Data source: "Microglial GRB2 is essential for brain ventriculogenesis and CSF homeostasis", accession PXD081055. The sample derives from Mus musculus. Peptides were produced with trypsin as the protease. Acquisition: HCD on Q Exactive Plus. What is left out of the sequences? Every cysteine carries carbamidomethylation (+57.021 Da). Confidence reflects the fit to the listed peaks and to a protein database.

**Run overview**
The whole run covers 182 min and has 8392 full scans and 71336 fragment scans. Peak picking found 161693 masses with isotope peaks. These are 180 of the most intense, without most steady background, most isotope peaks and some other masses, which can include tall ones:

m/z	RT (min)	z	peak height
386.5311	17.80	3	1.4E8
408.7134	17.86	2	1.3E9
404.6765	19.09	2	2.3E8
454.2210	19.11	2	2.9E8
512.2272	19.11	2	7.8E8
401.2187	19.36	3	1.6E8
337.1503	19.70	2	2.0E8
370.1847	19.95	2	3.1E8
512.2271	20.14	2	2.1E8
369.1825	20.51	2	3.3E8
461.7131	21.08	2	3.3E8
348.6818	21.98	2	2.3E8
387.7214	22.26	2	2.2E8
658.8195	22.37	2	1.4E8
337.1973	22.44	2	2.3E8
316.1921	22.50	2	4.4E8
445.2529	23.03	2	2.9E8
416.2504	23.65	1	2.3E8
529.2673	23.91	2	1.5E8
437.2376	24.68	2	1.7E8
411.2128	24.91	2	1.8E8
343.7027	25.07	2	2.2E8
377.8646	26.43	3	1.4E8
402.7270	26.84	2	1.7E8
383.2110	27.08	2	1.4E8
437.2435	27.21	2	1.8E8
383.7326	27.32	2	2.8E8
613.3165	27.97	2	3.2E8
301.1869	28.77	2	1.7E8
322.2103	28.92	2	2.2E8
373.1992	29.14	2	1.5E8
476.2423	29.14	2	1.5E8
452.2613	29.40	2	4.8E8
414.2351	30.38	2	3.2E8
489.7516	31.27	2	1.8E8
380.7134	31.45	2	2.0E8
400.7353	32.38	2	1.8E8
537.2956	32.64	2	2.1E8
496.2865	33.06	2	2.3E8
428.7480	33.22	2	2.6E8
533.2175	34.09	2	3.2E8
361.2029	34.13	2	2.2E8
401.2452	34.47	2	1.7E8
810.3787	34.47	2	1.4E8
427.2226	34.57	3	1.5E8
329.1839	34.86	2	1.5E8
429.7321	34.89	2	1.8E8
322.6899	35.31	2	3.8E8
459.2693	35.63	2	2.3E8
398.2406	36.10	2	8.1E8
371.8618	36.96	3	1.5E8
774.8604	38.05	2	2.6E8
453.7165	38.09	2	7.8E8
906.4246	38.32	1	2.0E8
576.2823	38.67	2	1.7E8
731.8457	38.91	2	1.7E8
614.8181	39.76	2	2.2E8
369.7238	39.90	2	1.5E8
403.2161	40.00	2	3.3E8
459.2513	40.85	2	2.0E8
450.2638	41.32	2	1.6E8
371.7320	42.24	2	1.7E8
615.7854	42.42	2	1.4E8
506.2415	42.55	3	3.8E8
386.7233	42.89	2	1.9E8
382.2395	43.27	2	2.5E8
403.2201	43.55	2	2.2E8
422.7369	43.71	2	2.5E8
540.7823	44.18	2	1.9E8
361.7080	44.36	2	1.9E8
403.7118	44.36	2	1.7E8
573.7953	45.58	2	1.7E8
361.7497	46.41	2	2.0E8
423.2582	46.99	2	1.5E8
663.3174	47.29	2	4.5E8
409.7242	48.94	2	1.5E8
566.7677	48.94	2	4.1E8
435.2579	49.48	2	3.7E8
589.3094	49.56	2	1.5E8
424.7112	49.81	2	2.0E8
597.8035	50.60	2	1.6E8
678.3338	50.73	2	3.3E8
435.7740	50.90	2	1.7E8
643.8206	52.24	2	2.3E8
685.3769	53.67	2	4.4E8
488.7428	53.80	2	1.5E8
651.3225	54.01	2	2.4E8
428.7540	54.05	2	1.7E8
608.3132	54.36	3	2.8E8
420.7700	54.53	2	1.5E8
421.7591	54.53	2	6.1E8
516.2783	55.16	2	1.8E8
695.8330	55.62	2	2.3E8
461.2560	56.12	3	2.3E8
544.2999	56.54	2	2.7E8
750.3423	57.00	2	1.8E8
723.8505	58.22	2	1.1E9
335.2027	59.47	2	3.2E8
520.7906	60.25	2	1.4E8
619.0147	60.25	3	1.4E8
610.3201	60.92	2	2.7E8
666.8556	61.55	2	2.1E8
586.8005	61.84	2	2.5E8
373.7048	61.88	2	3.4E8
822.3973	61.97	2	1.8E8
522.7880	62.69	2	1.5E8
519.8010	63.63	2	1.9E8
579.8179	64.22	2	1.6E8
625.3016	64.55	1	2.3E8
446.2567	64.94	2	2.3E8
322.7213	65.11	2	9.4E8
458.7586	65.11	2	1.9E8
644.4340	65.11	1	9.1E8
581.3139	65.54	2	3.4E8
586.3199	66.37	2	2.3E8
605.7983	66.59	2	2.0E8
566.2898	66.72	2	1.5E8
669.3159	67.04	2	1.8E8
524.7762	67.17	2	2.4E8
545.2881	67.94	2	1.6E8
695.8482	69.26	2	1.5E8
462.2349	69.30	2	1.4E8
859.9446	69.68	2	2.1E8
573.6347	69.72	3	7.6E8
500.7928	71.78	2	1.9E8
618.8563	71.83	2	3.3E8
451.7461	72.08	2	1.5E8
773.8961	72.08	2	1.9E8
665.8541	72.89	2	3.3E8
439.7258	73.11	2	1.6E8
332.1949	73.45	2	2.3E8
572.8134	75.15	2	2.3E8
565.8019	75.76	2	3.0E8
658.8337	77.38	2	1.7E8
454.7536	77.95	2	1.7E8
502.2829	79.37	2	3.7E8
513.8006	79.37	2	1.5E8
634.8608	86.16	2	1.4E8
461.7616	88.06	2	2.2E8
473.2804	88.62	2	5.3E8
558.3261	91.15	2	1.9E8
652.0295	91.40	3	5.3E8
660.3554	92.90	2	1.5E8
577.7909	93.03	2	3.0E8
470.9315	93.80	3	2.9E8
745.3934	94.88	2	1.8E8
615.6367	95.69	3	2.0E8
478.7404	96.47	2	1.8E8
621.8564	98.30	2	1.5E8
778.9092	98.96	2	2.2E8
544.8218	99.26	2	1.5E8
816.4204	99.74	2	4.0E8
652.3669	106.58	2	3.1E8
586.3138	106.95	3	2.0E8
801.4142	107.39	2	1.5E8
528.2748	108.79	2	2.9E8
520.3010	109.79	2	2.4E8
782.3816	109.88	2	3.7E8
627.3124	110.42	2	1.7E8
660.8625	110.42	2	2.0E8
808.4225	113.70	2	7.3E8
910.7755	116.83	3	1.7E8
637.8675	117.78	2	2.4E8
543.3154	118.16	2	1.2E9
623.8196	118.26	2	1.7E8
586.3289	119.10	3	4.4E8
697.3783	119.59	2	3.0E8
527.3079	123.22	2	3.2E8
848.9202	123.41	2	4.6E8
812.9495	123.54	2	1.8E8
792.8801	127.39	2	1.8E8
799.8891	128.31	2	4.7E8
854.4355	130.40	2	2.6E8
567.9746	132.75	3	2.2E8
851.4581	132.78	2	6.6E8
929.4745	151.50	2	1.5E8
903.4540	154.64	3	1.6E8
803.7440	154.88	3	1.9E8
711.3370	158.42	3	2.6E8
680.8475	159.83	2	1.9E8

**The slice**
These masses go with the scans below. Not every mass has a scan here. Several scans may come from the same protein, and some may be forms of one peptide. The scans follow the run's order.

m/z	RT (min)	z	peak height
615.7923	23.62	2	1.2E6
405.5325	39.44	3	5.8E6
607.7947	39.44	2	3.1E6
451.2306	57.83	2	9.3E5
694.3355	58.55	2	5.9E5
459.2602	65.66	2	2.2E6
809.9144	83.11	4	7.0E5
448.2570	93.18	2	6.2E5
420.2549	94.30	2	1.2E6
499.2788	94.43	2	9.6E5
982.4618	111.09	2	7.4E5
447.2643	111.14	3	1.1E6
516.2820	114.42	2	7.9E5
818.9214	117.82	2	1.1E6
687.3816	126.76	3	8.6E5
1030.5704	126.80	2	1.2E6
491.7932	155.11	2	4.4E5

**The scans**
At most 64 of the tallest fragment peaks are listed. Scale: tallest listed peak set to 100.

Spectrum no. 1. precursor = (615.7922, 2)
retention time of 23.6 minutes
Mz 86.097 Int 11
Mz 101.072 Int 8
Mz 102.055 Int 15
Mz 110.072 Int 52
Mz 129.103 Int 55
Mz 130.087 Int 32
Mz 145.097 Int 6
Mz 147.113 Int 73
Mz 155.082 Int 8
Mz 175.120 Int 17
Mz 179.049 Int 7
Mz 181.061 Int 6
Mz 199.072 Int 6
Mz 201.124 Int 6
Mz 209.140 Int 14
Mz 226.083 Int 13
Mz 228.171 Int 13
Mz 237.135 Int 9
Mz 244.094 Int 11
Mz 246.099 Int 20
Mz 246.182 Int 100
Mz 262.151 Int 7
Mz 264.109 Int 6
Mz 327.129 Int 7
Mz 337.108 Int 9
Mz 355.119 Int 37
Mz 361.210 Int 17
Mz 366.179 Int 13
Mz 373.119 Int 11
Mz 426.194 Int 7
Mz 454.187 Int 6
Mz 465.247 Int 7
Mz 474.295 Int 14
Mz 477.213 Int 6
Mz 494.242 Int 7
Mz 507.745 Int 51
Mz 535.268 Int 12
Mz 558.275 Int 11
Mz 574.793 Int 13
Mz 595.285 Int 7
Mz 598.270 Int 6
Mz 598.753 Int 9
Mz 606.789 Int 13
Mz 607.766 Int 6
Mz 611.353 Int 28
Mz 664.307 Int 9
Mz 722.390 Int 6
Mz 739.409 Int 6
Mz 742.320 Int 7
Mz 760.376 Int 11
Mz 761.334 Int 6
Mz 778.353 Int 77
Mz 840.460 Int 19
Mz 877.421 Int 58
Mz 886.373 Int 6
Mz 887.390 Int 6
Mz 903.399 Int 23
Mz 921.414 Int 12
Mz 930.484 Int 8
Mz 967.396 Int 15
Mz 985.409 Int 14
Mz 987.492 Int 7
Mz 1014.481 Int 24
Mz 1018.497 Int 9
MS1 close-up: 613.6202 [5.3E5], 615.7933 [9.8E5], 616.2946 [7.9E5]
Assigned peaks:
- 147.11: y1
- 246.18: y2
- 361.21: y3
- 474.30: y4
- 611.35: y5
- 739.41: y6
- 840.46: y7
- 987.49: y8
- 244.09: b2
- 985.41: b8
- 129.10: y1-18
- 130.09: y1-17
- 228.17: y2-18
- 722.39: y6-17
- 226.08: b2-18
- 327.13: b3-64
- 373.12: b3-18
- 921.41: b8-64
- 967.40: b8-18
- 102.06: a1
- 606.79: p-18^2+
- 366.18: int HLD
- 465.25: int HLDV
- 86.10: imm. L/I
- 101.07: imm. Q
- 110.07: imm. H
Assignment: ENM[Oxidation]TQHLDVK 99%
Probable second peptide in the scan: GCHVNECLSR (2+, m/z 616.27): y1 175.12, y2 262.15, b3 355.12, b4 454.19, y4 535.27, y5 664.31, y6 778.35, y7 877.42, y8 1014.48

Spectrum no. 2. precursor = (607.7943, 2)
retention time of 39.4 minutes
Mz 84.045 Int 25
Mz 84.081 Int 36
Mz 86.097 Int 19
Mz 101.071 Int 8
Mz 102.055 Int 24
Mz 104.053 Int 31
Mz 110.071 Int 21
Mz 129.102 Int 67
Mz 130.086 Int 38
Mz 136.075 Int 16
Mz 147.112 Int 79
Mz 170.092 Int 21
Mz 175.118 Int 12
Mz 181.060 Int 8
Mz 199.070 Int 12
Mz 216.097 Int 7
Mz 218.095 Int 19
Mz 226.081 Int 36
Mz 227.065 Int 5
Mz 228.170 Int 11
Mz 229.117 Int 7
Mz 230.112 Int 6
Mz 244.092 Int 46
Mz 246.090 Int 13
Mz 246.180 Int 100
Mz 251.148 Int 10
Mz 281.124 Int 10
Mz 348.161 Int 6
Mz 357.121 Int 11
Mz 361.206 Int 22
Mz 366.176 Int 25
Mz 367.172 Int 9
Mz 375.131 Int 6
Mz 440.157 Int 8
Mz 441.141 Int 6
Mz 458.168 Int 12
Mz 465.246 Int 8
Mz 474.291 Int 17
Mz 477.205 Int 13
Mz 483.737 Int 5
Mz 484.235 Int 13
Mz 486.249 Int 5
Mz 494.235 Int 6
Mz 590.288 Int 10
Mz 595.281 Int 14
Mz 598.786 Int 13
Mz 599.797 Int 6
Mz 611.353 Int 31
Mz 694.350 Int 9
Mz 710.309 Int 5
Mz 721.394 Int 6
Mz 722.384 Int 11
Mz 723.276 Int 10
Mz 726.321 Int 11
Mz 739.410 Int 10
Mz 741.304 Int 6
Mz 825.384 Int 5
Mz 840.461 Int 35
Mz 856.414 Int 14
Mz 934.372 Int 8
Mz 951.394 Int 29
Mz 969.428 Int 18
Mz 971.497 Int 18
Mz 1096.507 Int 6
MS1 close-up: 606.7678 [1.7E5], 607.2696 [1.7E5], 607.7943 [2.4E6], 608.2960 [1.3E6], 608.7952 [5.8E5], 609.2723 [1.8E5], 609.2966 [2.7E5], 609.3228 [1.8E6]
Compared with scan 1, the neutral mass is about 16.00 Da lighter. Shared peaks include that scan's b2, y1, y2, y3, y4, y5, y6 and y7. Shifted by that mass: that scan's y8 to 971.50.
Assigned peaks:
- 147.11: y1
- 246.18: y2
- 361.21: y3
- 474.29: y4
- 611.35: y5
- 739.41: y6
- 840.46: y7
- 971.50: y8
- 486.25: y8^2+
- 244.09: b2
- 375.13: b3
- 741.30: b6
- 129.10: y1-18
- 130.09: y1-17
- 228.17: y2-18
- 721.39: y6-18
- 722.38: y6-17
- 226.08: b2-18
- 227.07: b2-17
- 357.12: b3-18
- 458.17: b4-18
- 723.28: b6-18
- 951.39: b8-18
- 102.06: a1
- 216.10: a2
- 598.79: p-18^2+
- 218.10: int NM-28
- 229.12: int LD
- 230.11: int TQ
- 246.09: int NM
- 251.15: int HL
- 366.18: int HLD
- 367.17: int TQH
- 465.25: int HLDV
- 494.24: int QHLD
- 84.05: imm. E-18
- 84.08: imm. K-17
- 86.10: imm. L/I
- 101.07: imm. Q
- 104.05: imm. M
- 110.07: imm. H
Assignment: ENMTQHLDVK 99%

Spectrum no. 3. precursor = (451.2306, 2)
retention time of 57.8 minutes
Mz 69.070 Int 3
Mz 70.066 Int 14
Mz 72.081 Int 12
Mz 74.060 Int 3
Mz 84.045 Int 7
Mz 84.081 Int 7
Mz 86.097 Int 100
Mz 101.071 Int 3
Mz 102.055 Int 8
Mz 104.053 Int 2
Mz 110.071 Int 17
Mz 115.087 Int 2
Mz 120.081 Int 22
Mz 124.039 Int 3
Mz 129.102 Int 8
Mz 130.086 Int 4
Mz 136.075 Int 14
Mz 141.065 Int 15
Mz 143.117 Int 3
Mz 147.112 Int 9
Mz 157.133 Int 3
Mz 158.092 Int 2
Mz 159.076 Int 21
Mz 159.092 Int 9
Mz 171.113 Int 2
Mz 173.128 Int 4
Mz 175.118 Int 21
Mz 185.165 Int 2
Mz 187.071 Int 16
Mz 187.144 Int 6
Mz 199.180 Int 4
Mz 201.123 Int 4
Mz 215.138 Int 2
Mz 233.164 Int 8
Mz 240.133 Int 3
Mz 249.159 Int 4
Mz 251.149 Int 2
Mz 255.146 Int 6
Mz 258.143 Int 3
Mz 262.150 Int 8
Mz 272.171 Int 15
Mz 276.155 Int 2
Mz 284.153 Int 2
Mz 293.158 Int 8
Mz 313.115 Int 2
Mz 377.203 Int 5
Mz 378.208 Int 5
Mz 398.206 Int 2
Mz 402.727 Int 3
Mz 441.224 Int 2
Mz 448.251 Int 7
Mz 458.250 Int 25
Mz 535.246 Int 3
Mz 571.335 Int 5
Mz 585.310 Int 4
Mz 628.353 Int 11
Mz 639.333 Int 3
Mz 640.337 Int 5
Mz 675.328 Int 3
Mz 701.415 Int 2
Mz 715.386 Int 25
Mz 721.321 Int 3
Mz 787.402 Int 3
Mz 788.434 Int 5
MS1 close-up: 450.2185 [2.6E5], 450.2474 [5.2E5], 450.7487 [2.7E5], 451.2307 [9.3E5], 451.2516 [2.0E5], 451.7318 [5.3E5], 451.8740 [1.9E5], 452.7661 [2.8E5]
Assigned peaks:
- 175.12: y1
- 272.17: y2
- 458.25: y3
- 571.34: y4
- 628.35: y5
- 715.39: y6
- 187.07: b2
- 158.09: y1-17
- 255.15: y2-17
- 441.22: y3-17
- 313.12: b4-18
- 159.08: a2
- 143.12: int GI-28
- 171.11: int GI
- 240.13: int SGI-18
- 258.14: int SGI
- 70.07: imm. P
- 84.05: imm. E-18
- 86.10: imm. L/I
- 102.06: imm. E
- 159.09: imm. W
Assignment: GESGIWPR 99%

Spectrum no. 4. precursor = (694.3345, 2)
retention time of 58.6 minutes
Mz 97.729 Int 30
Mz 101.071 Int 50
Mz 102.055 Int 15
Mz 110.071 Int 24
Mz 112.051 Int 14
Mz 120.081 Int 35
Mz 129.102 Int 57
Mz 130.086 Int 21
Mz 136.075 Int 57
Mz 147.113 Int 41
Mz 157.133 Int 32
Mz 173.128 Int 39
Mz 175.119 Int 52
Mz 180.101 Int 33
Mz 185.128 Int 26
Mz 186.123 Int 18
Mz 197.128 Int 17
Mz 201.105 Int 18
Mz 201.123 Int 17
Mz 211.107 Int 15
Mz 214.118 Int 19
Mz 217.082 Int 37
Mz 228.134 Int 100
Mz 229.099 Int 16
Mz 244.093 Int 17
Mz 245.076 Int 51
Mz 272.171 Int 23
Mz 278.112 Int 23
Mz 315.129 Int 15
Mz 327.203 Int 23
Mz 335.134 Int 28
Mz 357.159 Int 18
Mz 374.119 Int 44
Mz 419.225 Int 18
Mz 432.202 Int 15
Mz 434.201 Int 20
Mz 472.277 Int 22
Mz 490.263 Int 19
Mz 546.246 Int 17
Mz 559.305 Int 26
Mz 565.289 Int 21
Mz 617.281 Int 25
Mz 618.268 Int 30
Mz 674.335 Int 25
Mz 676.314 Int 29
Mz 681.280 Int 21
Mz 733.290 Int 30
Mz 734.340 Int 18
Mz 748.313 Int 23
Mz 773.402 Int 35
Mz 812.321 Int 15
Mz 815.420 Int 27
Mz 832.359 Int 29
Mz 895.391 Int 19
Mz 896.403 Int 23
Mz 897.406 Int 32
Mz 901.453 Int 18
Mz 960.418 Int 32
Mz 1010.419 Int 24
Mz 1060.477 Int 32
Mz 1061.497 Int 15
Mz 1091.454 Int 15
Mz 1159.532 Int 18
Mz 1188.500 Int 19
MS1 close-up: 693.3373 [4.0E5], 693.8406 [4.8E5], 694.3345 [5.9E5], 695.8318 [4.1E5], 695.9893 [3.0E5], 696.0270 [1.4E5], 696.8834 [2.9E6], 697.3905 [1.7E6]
Assigned peaks:
- 147.11: y1
- 472.28: y4
- 559.31: y5
- 674.34: y6
- 773.40: y7
- 901.45: y8
- 245.08: b2
- 374.12: b3
- 129.10: y1-18
- 130.09: y1-17
- 812.32: b7-17
- 217.08: a2
- 101.07: imm. Q
- 102.06: imm. E
Assignment: DEELQVDSPVEK 99%

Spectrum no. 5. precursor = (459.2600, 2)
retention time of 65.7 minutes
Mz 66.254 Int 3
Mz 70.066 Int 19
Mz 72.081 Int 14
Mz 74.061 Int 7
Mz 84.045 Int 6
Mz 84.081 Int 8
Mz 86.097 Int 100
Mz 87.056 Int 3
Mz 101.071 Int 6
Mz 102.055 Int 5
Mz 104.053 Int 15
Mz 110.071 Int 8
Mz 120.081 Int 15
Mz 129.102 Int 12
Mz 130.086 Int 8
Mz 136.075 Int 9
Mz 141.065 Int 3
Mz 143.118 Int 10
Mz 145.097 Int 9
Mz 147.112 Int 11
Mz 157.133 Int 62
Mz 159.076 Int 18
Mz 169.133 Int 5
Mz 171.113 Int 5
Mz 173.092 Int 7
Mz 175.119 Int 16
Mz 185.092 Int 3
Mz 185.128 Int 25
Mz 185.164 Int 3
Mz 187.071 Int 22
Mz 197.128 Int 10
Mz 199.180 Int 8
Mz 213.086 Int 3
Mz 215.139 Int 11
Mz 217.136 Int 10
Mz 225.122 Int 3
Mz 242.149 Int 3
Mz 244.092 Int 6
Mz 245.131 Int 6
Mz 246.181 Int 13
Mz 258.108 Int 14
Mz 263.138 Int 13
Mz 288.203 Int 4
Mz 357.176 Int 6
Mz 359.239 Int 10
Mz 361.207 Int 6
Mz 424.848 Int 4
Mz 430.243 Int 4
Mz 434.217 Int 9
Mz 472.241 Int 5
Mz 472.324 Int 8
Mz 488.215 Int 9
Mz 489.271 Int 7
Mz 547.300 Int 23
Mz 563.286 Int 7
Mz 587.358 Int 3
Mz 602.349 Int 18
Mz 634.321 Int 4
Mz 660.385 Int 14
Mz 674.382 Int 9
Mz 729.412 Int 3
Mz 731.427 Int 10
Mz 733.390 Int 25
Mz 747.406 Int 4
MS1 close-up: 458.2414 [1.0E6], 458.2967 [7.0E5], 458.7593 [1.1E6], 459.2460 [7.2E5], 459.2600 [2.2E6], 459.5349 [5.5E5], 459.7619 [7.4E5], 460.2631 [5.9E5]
Assigned peaks:
- 147.11: y1
- 246.18: y2
- 361.21: y3
- 489.27: y4
- 602.35: y5
- 733.39: y6
- 185.13: b2
- 129.10: y1-18
- 130.09: y1-17
- 472.24: y4-17
- 157.13: a2
- 217.14: int LM-28
- 242.15: int LQ
- 244.09: int QD
- 245.13: int LM
- 357.18: int LQD
- 488.22: int MLQD
- 72.08: imm. V
- 84.05: imm. Q-17
- 84.08: imm. K-17
- 86.10: imm. L/I
- 101.07: imm. Q
- 104.05: imm. M
Assignment: ALMLQDVK 99%

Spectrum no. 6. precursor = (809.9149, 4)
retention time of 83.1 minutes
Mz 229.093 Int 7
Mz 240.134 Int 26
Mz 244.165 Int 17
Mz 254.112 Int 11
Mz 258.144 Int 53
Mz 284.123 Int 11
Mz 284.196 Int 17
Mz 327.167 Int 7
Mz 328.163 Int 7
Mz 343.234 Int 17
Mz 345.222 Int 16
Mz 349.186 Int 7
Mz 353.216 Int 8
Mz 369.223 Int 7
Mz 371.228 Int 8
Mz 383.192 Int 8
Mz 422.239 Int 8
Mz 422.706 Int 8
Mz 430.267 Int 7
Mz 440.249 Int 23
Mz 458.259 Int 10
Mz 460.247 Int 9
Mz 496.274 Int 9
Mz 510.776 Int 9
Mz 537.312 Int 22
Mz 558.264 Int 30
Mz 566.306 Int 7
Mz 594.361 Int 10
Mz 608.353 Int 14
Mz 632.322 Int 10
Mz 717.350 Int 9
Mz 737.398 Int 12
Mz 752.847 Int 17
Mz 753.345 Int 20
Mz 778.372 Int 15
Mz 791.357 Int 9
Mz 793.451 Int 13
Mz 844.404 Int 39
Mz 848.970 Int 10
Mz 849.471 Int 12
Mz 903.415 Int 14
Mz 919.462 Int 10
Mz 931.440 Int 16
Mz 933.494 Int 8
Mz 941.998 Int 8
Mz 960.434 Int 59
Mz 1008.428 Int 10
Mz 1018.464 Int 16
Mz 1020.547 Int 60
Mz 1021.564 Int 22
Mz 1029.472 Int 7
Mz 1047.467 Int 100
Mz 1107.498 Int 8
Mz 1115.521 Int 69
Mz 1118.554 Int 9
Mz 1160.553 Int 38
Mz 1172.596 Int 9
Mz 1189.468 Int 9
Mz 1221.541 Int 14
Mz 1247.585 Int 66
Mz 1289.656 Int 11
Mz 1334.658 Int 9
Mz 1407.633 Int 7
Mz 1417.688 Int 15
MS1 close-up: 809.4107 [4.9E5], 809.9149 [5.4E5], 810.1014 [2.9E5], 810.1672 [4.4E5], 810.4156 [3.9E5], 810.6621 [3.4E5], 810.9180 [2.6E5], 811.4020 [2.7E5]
Assigned peaks:
- 244.17: y2
- 460.25: y4
- 632.32: y6
- 844.40: y8
- 422.71: y8^2+
- 931.44: y9
- 1018.46: y10
- 1115.52: y11
- 558.26: y11^2+
- 284.12: b3
- 383.19: b4
- 496.27: b5
- 1289.66: b12
- 942.00: b18^2+
- 933.49: b18-17^2+
- 240.13: int PAA
- 327.17: int AAPS
Assignment: ADPVLLNN[Deamidated]HSNLKPAPTVPAAPSSPDATSEPK 30% or ADPVLLN[Deamidated]NHSNLKPAPTVPAAPSSPDATSEPK 30% or ADPVLLNNHSN[Deamidated]LKPAPTVPAAPSSPDATSEPK 20% or anything else 20%
Positional isomers that this scan does not fully resolve.

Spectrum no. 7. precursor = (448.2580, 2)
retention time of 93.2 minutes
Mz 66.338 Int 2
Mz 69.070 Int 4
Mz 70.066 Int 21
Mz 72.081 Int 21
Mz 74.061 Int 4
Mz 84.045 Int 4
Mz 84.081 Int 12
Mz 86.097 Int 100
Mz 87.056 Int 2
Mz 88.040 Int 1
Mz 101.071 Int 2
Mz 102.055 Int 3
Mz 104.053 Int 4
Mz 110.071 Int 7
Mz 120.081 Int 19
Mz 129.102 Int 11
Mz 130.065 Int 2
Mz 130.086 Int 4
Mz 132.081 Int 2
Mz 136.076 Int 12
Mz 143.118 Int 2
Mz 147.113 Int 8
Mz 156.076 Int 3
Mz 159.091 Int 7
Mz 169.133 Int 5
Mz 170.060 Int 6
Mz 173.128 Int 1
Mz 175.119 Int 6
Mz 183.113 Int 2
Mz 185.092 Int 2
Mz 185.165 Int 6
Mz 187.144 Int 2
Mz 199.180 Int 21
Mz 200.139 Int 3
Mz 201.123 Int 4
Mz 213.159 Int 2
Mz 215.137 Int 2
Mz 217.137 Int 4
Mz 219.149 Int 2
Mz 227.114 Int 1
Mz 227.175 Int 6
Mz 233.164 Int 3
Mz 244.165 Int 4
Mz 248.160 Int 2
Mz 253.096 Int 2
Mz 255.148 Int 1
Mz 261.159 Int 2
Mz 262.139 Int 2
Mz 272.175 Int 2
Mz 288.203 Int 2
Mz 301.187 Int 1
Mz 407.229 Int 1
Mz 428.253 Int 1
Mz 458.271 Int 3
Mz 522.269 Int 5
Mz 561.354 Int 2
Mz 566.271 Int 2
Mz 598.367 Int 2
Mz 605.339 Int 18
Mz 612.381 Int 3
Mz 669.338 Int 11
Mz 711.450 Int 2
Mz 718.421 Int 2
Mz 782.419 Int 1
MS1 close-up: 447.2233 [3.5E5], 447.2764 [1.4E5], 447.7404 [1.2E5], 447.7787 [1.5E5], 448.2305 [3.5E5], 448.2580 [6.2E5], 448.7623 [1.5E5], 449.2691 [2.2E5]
Assigned peaks:
- 175.12: y1
- 288.20: y2
- 522.27: y4
- 669.34: y5
- 782.42: y6
- 227.18: b2
- 458.27: y4-64
- 605.34: y5-64
- 718.42: y6-64
- 199.18: a2
- 233.16: int LF-28
- 261.16: int LF
- 86.10: imm. L/I
- 104.05: imm. M
- 120.08: imm. F
Assignment: LLFSM[Oxidation]LR 99%

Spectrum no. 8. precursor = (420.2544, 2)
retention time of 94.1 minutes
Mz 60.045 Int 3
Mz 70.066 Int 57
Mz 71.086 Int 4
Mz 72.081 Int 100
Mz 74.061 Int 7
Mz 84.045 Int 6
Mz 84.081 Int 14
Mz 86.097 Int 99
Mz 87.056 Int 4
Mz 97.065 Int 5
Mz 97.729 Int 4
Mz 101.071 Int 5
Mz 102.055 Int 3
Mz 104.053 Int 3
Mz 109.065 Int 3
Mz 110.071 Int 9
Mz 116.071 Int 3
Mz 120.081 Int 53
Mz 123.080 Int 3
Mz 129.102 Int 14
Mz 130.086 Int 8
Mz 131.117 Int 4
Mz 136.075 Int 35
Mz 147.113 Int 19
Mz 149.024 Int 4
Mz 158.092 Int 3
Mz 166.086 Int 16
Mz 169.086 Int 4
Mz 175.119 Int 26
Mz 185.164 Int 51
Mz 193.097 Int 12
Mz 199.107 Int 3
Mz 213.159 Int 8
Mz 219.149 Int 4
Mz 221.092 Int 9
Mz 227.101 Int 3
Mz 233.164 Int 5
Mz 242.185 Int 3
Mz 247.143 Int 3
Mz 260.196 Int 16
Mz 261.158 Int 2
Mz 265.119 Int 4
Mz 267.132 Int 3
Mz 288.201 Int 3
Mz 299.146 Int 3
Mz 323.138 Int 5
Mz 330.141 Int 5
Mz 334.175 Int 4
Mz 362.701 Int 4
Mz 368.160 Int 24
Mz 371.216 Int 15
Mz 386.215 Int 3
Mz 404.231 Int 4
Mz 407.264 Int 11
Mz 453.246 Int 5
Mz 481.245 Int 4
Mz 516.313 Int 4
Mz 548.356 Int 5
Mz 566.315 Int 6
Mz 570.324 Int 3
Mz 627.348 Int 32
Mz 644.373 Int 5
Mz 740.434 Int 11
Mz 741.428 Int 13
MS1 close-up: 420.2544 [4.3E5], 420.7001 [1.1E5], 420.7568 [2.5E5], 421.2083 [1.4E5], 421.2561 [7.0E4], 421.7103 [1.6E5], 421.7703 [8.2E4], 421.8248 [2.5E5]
Assigned peaks:
- 147.11: y1
- 260.20: y2
- 407.26: y3
- 570.32: y4
- 627.35: y5
- 740.43: y6
- 213.16: b2
- 129.10: y1-18
- 130.09: y1-17
- 185.16: a2
- 242.19: a3
- 193.10: int GY-28
- 221.09: int GY
- 233.16: int FL-28
- 261.16: int FL
- 334.18: int LGY
- 368.16: int GYF
- 481.25: int LGYF
- 72.08: imm. V
- 84.08: imm. K-17
- 86.10: imm. L/I
- 120.08: imm. F
- 136.08: imm. Y
Assignment: VLGYFLK 99%

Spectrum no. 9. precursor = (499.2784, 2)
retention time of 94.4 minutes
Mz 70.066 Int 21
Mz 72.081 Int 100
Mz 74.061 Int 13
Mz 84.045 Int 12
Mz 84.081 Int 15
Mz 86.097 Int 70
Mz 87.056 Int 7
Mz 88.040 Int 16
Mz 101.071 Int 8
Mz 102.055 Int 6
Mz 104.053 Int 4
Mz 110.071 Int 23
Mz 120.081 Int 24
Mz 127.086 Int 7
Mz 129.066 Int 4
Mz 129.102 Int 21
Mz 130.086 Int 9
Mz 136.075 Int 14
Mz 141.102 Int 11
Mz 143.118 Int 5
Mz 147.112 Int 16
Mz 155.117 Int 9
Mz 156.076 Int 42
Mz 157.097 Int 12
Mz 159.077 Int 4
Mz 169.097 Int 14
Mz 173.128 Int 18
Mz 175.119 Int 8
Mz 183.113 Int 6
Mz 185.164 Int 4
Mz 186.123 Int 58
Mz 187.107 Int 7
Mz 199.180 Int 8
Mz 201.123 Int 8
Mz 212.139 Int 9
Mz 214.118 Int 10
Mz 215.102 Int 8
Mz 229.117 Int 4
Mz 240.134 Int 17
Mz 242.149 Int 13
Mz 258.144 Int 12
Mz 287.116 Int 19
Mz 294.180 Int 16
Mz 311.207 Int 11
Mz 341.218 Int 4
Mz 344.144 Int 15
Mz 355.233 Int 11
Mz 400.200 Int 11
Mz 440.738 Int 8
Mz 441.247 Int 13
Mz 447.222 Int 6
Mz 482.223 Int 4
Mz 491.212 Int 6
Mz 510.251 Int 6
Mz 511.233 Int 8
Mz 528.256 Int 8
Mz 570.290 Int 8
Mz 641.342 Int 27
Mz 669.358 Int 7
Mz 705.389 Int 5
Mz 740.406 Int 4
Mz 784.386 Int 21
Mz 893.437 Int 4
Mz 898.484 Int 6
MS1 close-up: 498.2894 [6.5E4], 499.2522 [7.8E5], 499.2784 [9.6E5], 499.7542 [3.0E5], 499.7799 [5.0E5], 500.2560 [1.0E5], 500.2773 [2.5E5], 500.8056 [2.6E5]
Assigned peaks:
- 156.08: y1
- 287.12: y2
- 400.20: y3
- 528.26: y4
- 641.34: y5
- 740.41: y6
- 898.48: y8
- 157.10: b2
- 258.14: b3
- 510.25: y4-18
- 511.23: y4-17
- 440.74: y8-18^2+
- 240.13: b3-18
- 129.10: a2
- 159.08: int GT
- 173.13: int TV-28
- 183.11: int TV-18
- 201.12: int TV
- 242.15: int LQ
- 341.22: int VLQ
- 355.23: int LQL
- 72.08: imm. V
- 74.06: imm. T
- 84.05: imm. Q-17
- 86.10: imm. L/I
- 101.07: imm. Q
- 104.05: imm. M
- 110.07: imm. H
Assignment: VGTVLQLMH 99%

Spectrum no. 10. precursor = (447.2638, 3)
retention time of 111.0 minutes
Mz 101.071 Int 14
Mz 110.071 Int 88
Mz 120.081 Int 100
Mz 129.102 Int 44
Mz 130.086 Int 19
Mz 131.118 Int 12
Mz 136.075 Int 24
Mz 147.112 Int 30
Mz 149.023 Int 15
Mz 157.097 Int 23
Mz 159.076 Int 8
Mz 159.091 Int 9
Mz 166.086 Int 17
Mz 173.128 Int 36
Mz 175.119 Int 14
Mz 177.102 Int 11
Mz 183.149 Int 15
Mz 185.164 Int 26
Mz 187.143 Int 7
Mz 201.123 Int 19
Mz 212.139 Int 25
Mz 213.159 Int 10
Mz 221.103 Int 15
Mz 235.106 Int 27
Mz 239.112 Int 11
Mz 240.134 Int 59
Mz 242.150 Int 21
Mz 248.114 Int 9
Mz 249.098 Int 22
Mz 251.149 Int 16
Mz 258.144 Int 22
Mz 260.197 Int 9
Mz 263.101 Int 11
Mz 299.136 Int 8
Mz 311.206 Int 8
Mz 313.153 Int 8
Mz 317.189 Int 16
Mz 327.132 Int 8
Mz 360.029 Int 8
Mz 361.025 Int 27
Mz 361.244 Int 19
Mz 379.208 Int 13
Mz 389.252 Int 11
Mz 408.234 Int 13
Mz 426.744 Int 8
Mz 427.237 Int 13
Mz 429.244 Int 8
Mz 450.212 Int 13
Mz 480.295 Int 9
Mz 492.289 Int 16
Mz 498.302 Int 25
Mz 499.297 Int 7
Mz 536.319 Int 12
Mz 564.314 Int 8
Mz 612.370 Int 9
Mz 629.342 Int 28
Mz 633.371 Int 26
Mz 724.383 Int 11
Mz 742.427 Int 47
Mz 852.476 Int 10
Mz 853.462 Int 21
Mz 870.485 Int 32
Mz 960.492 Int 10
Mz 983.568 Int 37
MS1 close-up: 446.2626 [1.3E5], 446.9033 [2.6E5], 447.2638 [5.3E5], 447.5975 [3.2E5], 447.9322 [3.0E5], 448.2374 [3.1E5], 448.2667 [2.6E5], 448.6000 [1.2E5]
Against scan 9, this peptide measures about 342.23 Da heavier. Recurring here: that scan's b2 and b3. Shifted by that mass: that scan's y1 to 498.30 (y4 here), y2 to 629.34 (y5 here), y3 to 742.43 (y6 here), y4 to 870.49 (y7 here), y5 to 983.57 (y8 here).
Assigned peaks:
- 147.11: y1
- 260.20: y2
- 361.24: y3
- 498.30: y4
- 629.34: y5
- 742.43: y6
- 870.49: y7
- 983.57: y8
- 492.29: y8^2+
- 157.10: b2
- 258.14: b3
- 130.09: y1-17
- 480.30: y4-18
- 852.48: y7-18
- 853.46: y7-17
- 426.74: y7-18^2+
- 427.24: y7-17^2+
- 240.13: b3-18
- 129.10: a2
- 159.08: int GT
- 173.13: int TV-28
- 185.16: int VL-28
- 201.12: int TV
- 213.16: int VL
- 221.10: int HT-18
- 239.11: int HT
- 242.15: int LQ
- 101.07: imm. Q
- 110.07: imm. H
Assignment: VGTVLQLMHTLK 99%

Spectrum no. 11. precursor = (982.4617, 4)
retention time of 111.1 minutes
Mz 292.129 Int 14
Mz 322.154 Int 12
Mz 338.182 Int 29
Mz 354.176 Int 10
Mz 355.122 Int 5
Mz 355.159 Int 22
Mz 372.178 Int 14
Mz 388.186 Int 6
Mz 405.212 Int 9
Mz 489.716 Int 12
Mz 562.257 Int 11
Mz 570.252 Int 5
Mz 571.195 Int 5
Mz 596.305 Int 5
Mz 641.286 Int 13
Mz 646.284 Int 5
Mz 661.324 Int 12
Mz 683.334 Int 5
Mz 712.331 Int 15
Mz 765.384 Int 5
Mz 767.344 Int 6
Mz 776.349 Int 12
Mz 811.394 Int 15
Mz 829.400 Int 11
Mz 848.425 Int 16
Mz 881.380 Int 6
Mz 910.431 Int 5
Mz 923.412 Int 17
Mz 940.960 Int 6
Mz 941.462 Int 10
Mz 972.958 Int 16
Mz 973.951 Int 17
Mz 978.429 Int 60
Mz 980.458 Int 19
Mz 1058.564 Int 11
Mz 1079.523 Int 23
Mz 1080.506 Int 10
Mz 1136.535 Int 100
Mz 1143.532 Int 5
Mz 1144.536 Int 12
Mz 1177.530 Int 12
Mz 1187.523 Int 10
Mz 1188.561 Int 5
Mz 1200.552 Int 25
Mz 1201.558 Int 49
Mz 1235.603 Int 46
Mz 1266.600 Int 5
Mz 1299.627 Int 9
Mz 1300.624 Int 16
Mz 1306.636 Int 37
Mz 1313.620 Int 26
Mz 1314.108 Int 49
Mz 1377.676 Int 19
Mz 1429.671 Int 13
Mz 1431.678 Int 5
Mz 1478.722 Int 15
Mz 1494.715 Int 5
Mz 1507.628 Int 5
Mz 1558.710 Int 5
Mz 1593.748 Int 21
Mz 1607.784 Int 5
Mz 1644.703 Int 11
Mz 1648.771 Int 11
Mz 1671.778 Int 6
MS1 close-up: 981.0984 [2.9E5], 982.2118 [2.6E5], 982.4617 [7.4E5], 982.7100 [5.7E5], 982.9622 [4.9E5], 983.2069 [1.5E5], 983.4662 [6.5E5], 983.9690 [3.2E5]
Assigned peaks:
- 338.18: y2
- 767.34: y6
- 881.38: y7
- 978.43: y8
- 489.72: y8^2+
- 1177.53: y10
- 1507.63: y13
- 1644.70: y14
- 1136.54: y20^2+
- 1200.55: y21^2+
- 1313.62: y23^2+
- 1187.52: b12
- 1300.62: b13
- 355.12: b3-18
- 571.20: b5-18
- 1201.56: b23-17^2+
- 355.16: int PEQ
- 596.31: int PEQIQ
- 683.33: int PEQIQS
Assignment: EENSEISVNAGGIPEQIQSLSVHDSQAQPNANEDYR selected as M+1 90%

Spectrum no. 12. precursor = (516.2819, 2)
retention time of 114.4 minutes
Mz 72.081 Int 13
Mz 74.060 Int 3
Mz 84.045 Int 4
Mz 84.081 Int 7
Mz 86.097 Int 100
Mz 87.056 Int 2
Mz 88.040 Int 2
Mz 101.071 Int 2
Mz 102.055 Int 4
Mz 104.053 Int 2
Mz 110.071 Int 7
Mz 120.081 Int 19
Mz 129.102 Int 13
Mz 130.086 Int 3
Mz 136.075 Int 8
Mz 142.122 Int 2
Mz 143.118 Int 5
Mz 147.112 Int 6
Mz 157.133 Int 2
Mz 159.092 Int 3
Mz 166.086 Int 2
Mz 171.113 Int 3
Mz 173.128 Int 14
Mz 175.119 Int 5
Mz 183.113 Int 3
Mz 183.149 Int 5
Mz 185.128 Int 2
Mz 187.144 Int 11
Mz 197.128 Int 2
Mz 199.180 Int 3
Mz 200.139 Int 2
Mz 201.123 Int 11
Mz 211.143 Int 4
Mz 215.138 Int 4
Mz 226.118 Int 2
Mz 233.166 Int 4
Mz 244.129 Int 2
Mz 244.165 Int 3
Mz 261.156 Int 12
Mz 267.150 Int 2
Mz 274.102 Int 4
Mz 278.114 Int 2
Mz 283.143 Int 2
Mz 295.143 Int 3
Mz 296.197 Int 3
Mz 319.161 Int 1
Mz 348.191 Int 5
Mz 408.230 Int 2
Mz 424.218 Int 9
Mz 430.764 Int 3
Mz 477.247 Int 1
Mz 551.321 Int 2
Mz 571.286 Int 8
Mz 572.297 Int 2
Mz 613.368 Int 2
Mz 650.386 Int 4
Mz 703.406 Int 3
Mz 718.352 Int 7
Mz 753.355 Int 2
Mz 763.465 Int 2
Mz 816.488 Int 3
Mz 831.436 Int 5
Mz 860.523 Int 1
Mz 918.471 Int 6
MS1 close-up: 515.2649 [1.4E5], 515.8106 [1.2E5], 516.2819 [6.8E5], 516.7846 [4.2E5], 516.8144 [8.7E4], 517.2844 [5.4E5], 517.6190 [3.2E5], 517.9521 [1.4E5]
Assigned peaks:
- 147.11: y1
- 261.16: y2
- 424.22: y3
- 571.29: y4
- 718.35: y5
- 831.44: y6
- 918.47: y7
- 201.12: b2
- 129.10: y1-18
- 130.09: y1-17
- 244.13: y2-17
- 183.11: b2-18
- 296.20: b3-18
- 173.13: a2
- 267.15: int FF-28
- 278.11: int YN
- 295.14: int FF
- 348.19: int SLF
- 408.23: int LFF
- 84.08: imm. K-17
- 86.10: imm. L/I
- 87.06: imm. N
- 120.08: imm. F
- 136.08: imm. Y
Assignment: ISLFFYNK 99%

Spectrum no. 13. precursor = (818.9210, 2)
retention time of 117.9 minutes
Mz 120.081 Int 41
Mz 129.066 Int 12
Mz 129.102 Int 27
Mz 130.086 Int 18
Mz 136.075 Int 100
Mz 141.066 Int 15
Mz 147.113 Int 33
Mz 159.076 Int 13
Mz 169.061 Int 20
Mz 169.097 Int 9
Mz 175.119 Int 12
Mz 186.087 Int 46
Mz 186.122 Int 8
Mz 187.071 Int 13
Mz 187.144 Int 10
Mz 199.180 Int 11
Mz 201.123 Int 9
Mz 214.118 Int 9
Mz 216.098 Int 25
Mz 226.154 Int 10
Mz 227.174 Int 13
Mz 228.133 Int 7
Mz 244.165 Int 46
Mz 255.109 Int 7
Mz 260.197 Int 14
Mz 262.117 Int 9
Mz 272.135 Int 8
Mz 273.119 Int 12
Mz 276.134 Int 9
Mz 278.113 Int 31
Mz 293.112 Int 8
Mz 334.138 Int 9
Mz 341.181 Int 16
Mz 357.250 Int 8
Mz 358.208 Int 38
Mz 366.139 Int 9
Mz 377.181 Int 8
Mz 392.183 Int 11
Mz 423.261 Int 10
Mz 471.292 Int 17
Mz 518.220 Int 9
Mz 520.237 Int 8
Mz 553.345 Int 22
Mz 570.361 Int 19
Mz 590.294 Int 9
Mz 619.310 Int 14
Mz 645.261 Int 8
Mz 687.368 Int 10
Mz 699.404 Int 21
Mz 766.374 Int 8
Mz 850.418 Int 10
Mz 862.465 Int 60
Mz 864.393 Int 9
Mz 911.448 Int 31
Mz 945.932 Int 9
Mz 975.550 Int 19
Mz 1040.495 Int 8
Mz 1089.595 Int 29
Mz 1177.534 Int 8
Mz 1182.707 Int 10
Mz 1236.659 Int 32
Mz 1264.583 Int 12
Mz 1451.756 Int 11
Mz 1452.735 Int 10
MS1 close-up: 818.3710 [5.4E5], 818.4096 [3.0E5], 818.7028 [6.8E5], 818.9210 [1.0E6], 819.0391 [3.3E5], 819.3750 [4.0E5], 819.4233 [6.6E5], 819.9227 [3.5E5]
Assigned peaks:
- 147.11: y1
- 244.17: y2
- 358.21: y3
- 471.29: y4
- 570.36: y5
- 699.40: y6
- 862.47: y7
- 975.55: y8
- 1089.60: y9
- 1236.66: y10
- 1451.76: y12
- 186.09: b2
- 273.12: b3
- 129.10: y1-18
- 130.09: y1-17
- 226.15: y2-18
- 341.18: y3-17
- 169.06: b2-17
- 255.11: b3-18
- 645.26: b6-17
- 216.10: int QS
- 228.13: int NI
- 262.12: int FN
- 276.13: int QF
- 293.11: int YE
- 392.18: int YEV
- 520.24: int NIYE
- 120.08: imm. F
- 136.08: imm. Y
Assignment: GQSQFNIYEVINPK 99%
Probable second peptide in the scan: GEYNVYSTFQSHEPEFDYLK (3+, m/z 818.37): b2 187.07, y2 260.20, y3 423.26, y7 911.45, y8 1040.50, y10 1264.58

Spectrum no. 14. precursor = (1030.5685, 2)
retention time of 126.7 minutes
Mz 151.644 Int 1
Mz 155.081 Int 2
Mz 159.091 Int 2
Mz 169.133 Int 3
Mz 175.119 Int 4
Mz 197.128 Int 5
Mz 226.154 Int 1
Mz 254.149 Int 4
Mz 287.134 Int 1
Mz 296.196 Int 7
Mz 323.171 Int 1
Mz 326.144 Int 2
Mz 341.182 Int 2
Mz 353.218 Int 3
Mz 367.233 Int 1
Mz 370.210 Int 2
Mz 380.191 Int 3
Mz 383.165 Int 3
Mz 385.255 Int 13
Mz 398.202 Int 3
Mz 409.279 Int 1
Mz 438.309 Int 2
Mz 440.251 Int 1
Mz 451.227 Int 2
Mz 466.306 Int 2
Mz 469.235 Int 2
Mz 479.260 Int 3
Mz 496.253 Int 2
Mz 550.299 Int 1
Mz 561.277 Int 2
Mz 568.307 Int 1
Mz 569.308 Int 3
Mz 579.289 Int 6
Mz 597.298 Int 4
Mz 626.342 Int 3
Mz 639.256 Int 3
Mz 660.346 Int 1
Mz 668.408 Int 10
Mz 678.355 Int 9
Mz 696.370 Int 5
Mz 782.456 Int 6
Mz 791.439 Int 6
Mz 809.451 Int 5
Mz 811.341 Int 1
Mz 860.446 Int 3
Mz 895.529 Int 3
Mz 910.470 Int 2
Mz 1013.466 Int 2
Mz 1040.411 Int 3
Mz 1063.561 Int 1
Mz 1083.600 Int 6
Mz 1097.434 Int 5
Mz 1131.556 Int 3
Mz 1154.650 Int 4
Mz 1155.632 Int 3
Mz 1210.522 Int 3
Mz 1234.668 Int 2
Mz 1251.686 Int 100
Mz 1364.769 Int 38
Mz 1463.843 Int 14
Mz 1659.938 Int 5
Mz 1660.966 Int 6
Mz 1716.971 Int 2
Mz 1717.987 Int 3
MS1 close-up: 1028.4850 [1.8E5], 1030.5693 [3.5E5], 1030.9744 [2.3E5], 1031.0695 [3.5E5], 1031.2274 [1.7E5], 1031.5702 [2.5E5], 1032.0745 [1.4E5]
Assigned peaks:
- 175.12: y1
- 385.26: y3
- 668.41: y6
- 782.46: y7
- 895.53: y8
- 1083.60: y10
- 1154.65: y11
- 1251.69: y12
- 626.34: y12^2+
- 1364.77: y13
- 1463.84: y14
- 1659.94: y16
- 1716.97: y17
- 597.30: b8
- 696.37: b9
- 809.45: b10
- 569.31: y11-17^2+
- 1234.67: y12-17
- 326.14: b5-18
- 383.17: b6-18
- 579.29: b8-18
- 678.36: b9-18
- 791.44: b10-18
- 155.08: int GP
- 169.13: int PV-28
- 197.13: int PV
- 254.15: int GPV
- 287.13: int AAGS
- 296.20: int PVV
- 341.18: int SGPV
- 353.22: int GPVV
- 398.20: int NPSV
- 409.28: int PVVL
- 1717.99: y17 isotope
Assignment: GAAGSGPVVLPAGMINPSVPIR 99%

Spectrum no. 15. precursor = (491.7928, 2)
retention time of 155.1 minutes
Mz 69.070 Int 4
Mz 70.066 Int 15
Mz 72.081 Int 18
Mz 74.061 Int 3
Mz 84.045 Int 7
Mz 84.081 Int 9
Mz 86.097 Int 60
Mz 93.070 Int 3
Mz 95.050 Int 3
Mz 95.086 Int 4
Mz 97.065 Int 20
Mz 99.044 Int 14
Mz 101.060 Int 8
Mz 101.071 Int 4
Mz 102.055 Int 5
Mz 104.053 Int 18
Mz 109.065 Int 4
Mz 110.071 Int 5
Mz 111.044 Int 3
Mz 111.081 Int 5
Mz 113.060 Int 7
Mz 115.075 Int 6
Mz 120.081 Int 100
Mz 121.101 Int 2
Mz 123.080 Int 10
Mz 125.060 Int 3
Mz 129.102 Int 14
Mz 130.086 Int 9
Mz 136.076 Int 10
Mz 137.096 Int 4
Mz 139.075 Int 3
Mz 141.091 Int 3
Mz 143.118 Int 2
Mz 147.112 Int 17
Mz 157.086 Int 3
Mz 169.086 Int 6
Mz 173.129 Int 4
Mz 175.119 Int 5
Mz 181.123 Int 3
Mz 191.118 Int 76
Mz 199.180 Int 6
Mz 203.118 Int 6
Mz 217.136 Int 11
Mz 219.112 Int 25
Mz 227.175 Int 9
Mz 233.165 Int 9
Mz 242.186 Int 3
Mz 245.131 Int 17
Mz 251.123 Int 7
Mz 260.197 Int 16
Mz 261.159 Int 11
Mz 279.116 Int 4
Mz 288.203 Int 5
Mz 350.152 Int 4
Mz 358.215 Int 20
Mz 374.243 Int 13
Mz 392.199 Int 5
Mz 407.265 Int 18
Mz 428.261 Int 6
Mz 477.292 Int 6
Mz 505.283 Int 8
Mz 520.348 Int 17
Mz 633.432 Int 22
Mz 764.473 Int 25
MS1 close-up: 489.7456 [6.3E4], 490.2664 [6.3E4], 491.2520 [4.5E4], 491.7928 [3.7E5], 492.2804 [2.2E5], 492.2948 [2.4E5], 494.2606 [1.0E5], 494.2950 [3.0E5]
Assigned peaks:
- 147.11: y1
- 260.20: y2
- 407.27: y3
- 520.35: y4
- 633.43: y5
- 764.47: y6
- 219.11: b2
- 350.15: b3
- 129.10: y1-18
- 130.09: y1-17
- 242.19: y2-18
- 191.12: a2
- 199.18: int LL-28
- 217.14: int ML-28
- 227.18: int LL
- 233.17: int LF-28
- 245.13: int ML
- 251.12: int FM-28
- 261.16: int LF
- 279.12: int FM
- 358.22: int MLL
- 374.24: int LLF
- 392.20: int FML
- 505.28: int FMLL
- 84.08: imm. K-17
- 86.10: imm. L/I
- 104.05: imm. M
- 120.08: imm. F
Assignment: AFMLLFLK 99%

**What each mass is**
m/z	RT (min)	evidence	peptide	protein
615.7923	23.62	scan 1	ENM[Oxidation]TQHLDVK	Atp2b4
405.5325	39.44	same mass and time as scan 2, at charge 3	ENMTQHLDVK	Atp2b4
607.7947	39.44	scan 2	ENMTQHLDVK	Atp2b4
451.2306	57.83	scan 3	GESGIWPR	Nbea
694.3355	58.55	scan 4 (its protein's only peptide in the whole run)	DEELQVDSPVEK	Arap2 (rests on one peptide)
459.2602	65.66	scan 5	ALMLQDVK	Nbea (or a close relative)
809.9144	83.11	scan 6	ADPVLLNN[Deamidated]HSNLKPAPTVPAAPSSPDATSEPK (site uncertain)	Cend1
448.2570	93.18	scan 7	LLFSM[Oxidation]LR	Nbea
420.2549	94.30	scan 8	VLGYFLK	Nbea
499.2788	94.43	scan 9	VGTVLQLMH	Nbea
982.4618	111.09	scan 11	EENSEISVNAGGIPEQIQSLSVHDSQAQPNANEDYR selected as M+1	Stk39
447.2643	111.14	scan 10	VGTVLQLMHTLK	Nbea
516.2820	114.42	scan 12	ISLFFYNK	Adcy2
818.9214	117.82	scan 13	GQSQFNIYEVINPK	Cpne5
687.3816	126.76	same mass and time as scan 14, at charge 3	GAAGSGPVVLPAGMINPSVPIR	Nbea
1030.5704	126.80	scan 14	GAAGSGPVVLPAGMINPSVPIR	Nbea
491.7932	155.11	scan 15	AFMLLFLK	Nbea

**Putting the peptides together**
- Scans 3, 5, 7, 8, 9, 10, 14 and 15: 8 peptides of Neurobeachin (Nbea, Q9EPN1). These scans cover residues 37-58, 187-201, 465-472, 627-638, 672-679 and 758-764 of its 2936 residues. 1 of the peptides could also come from a close relative.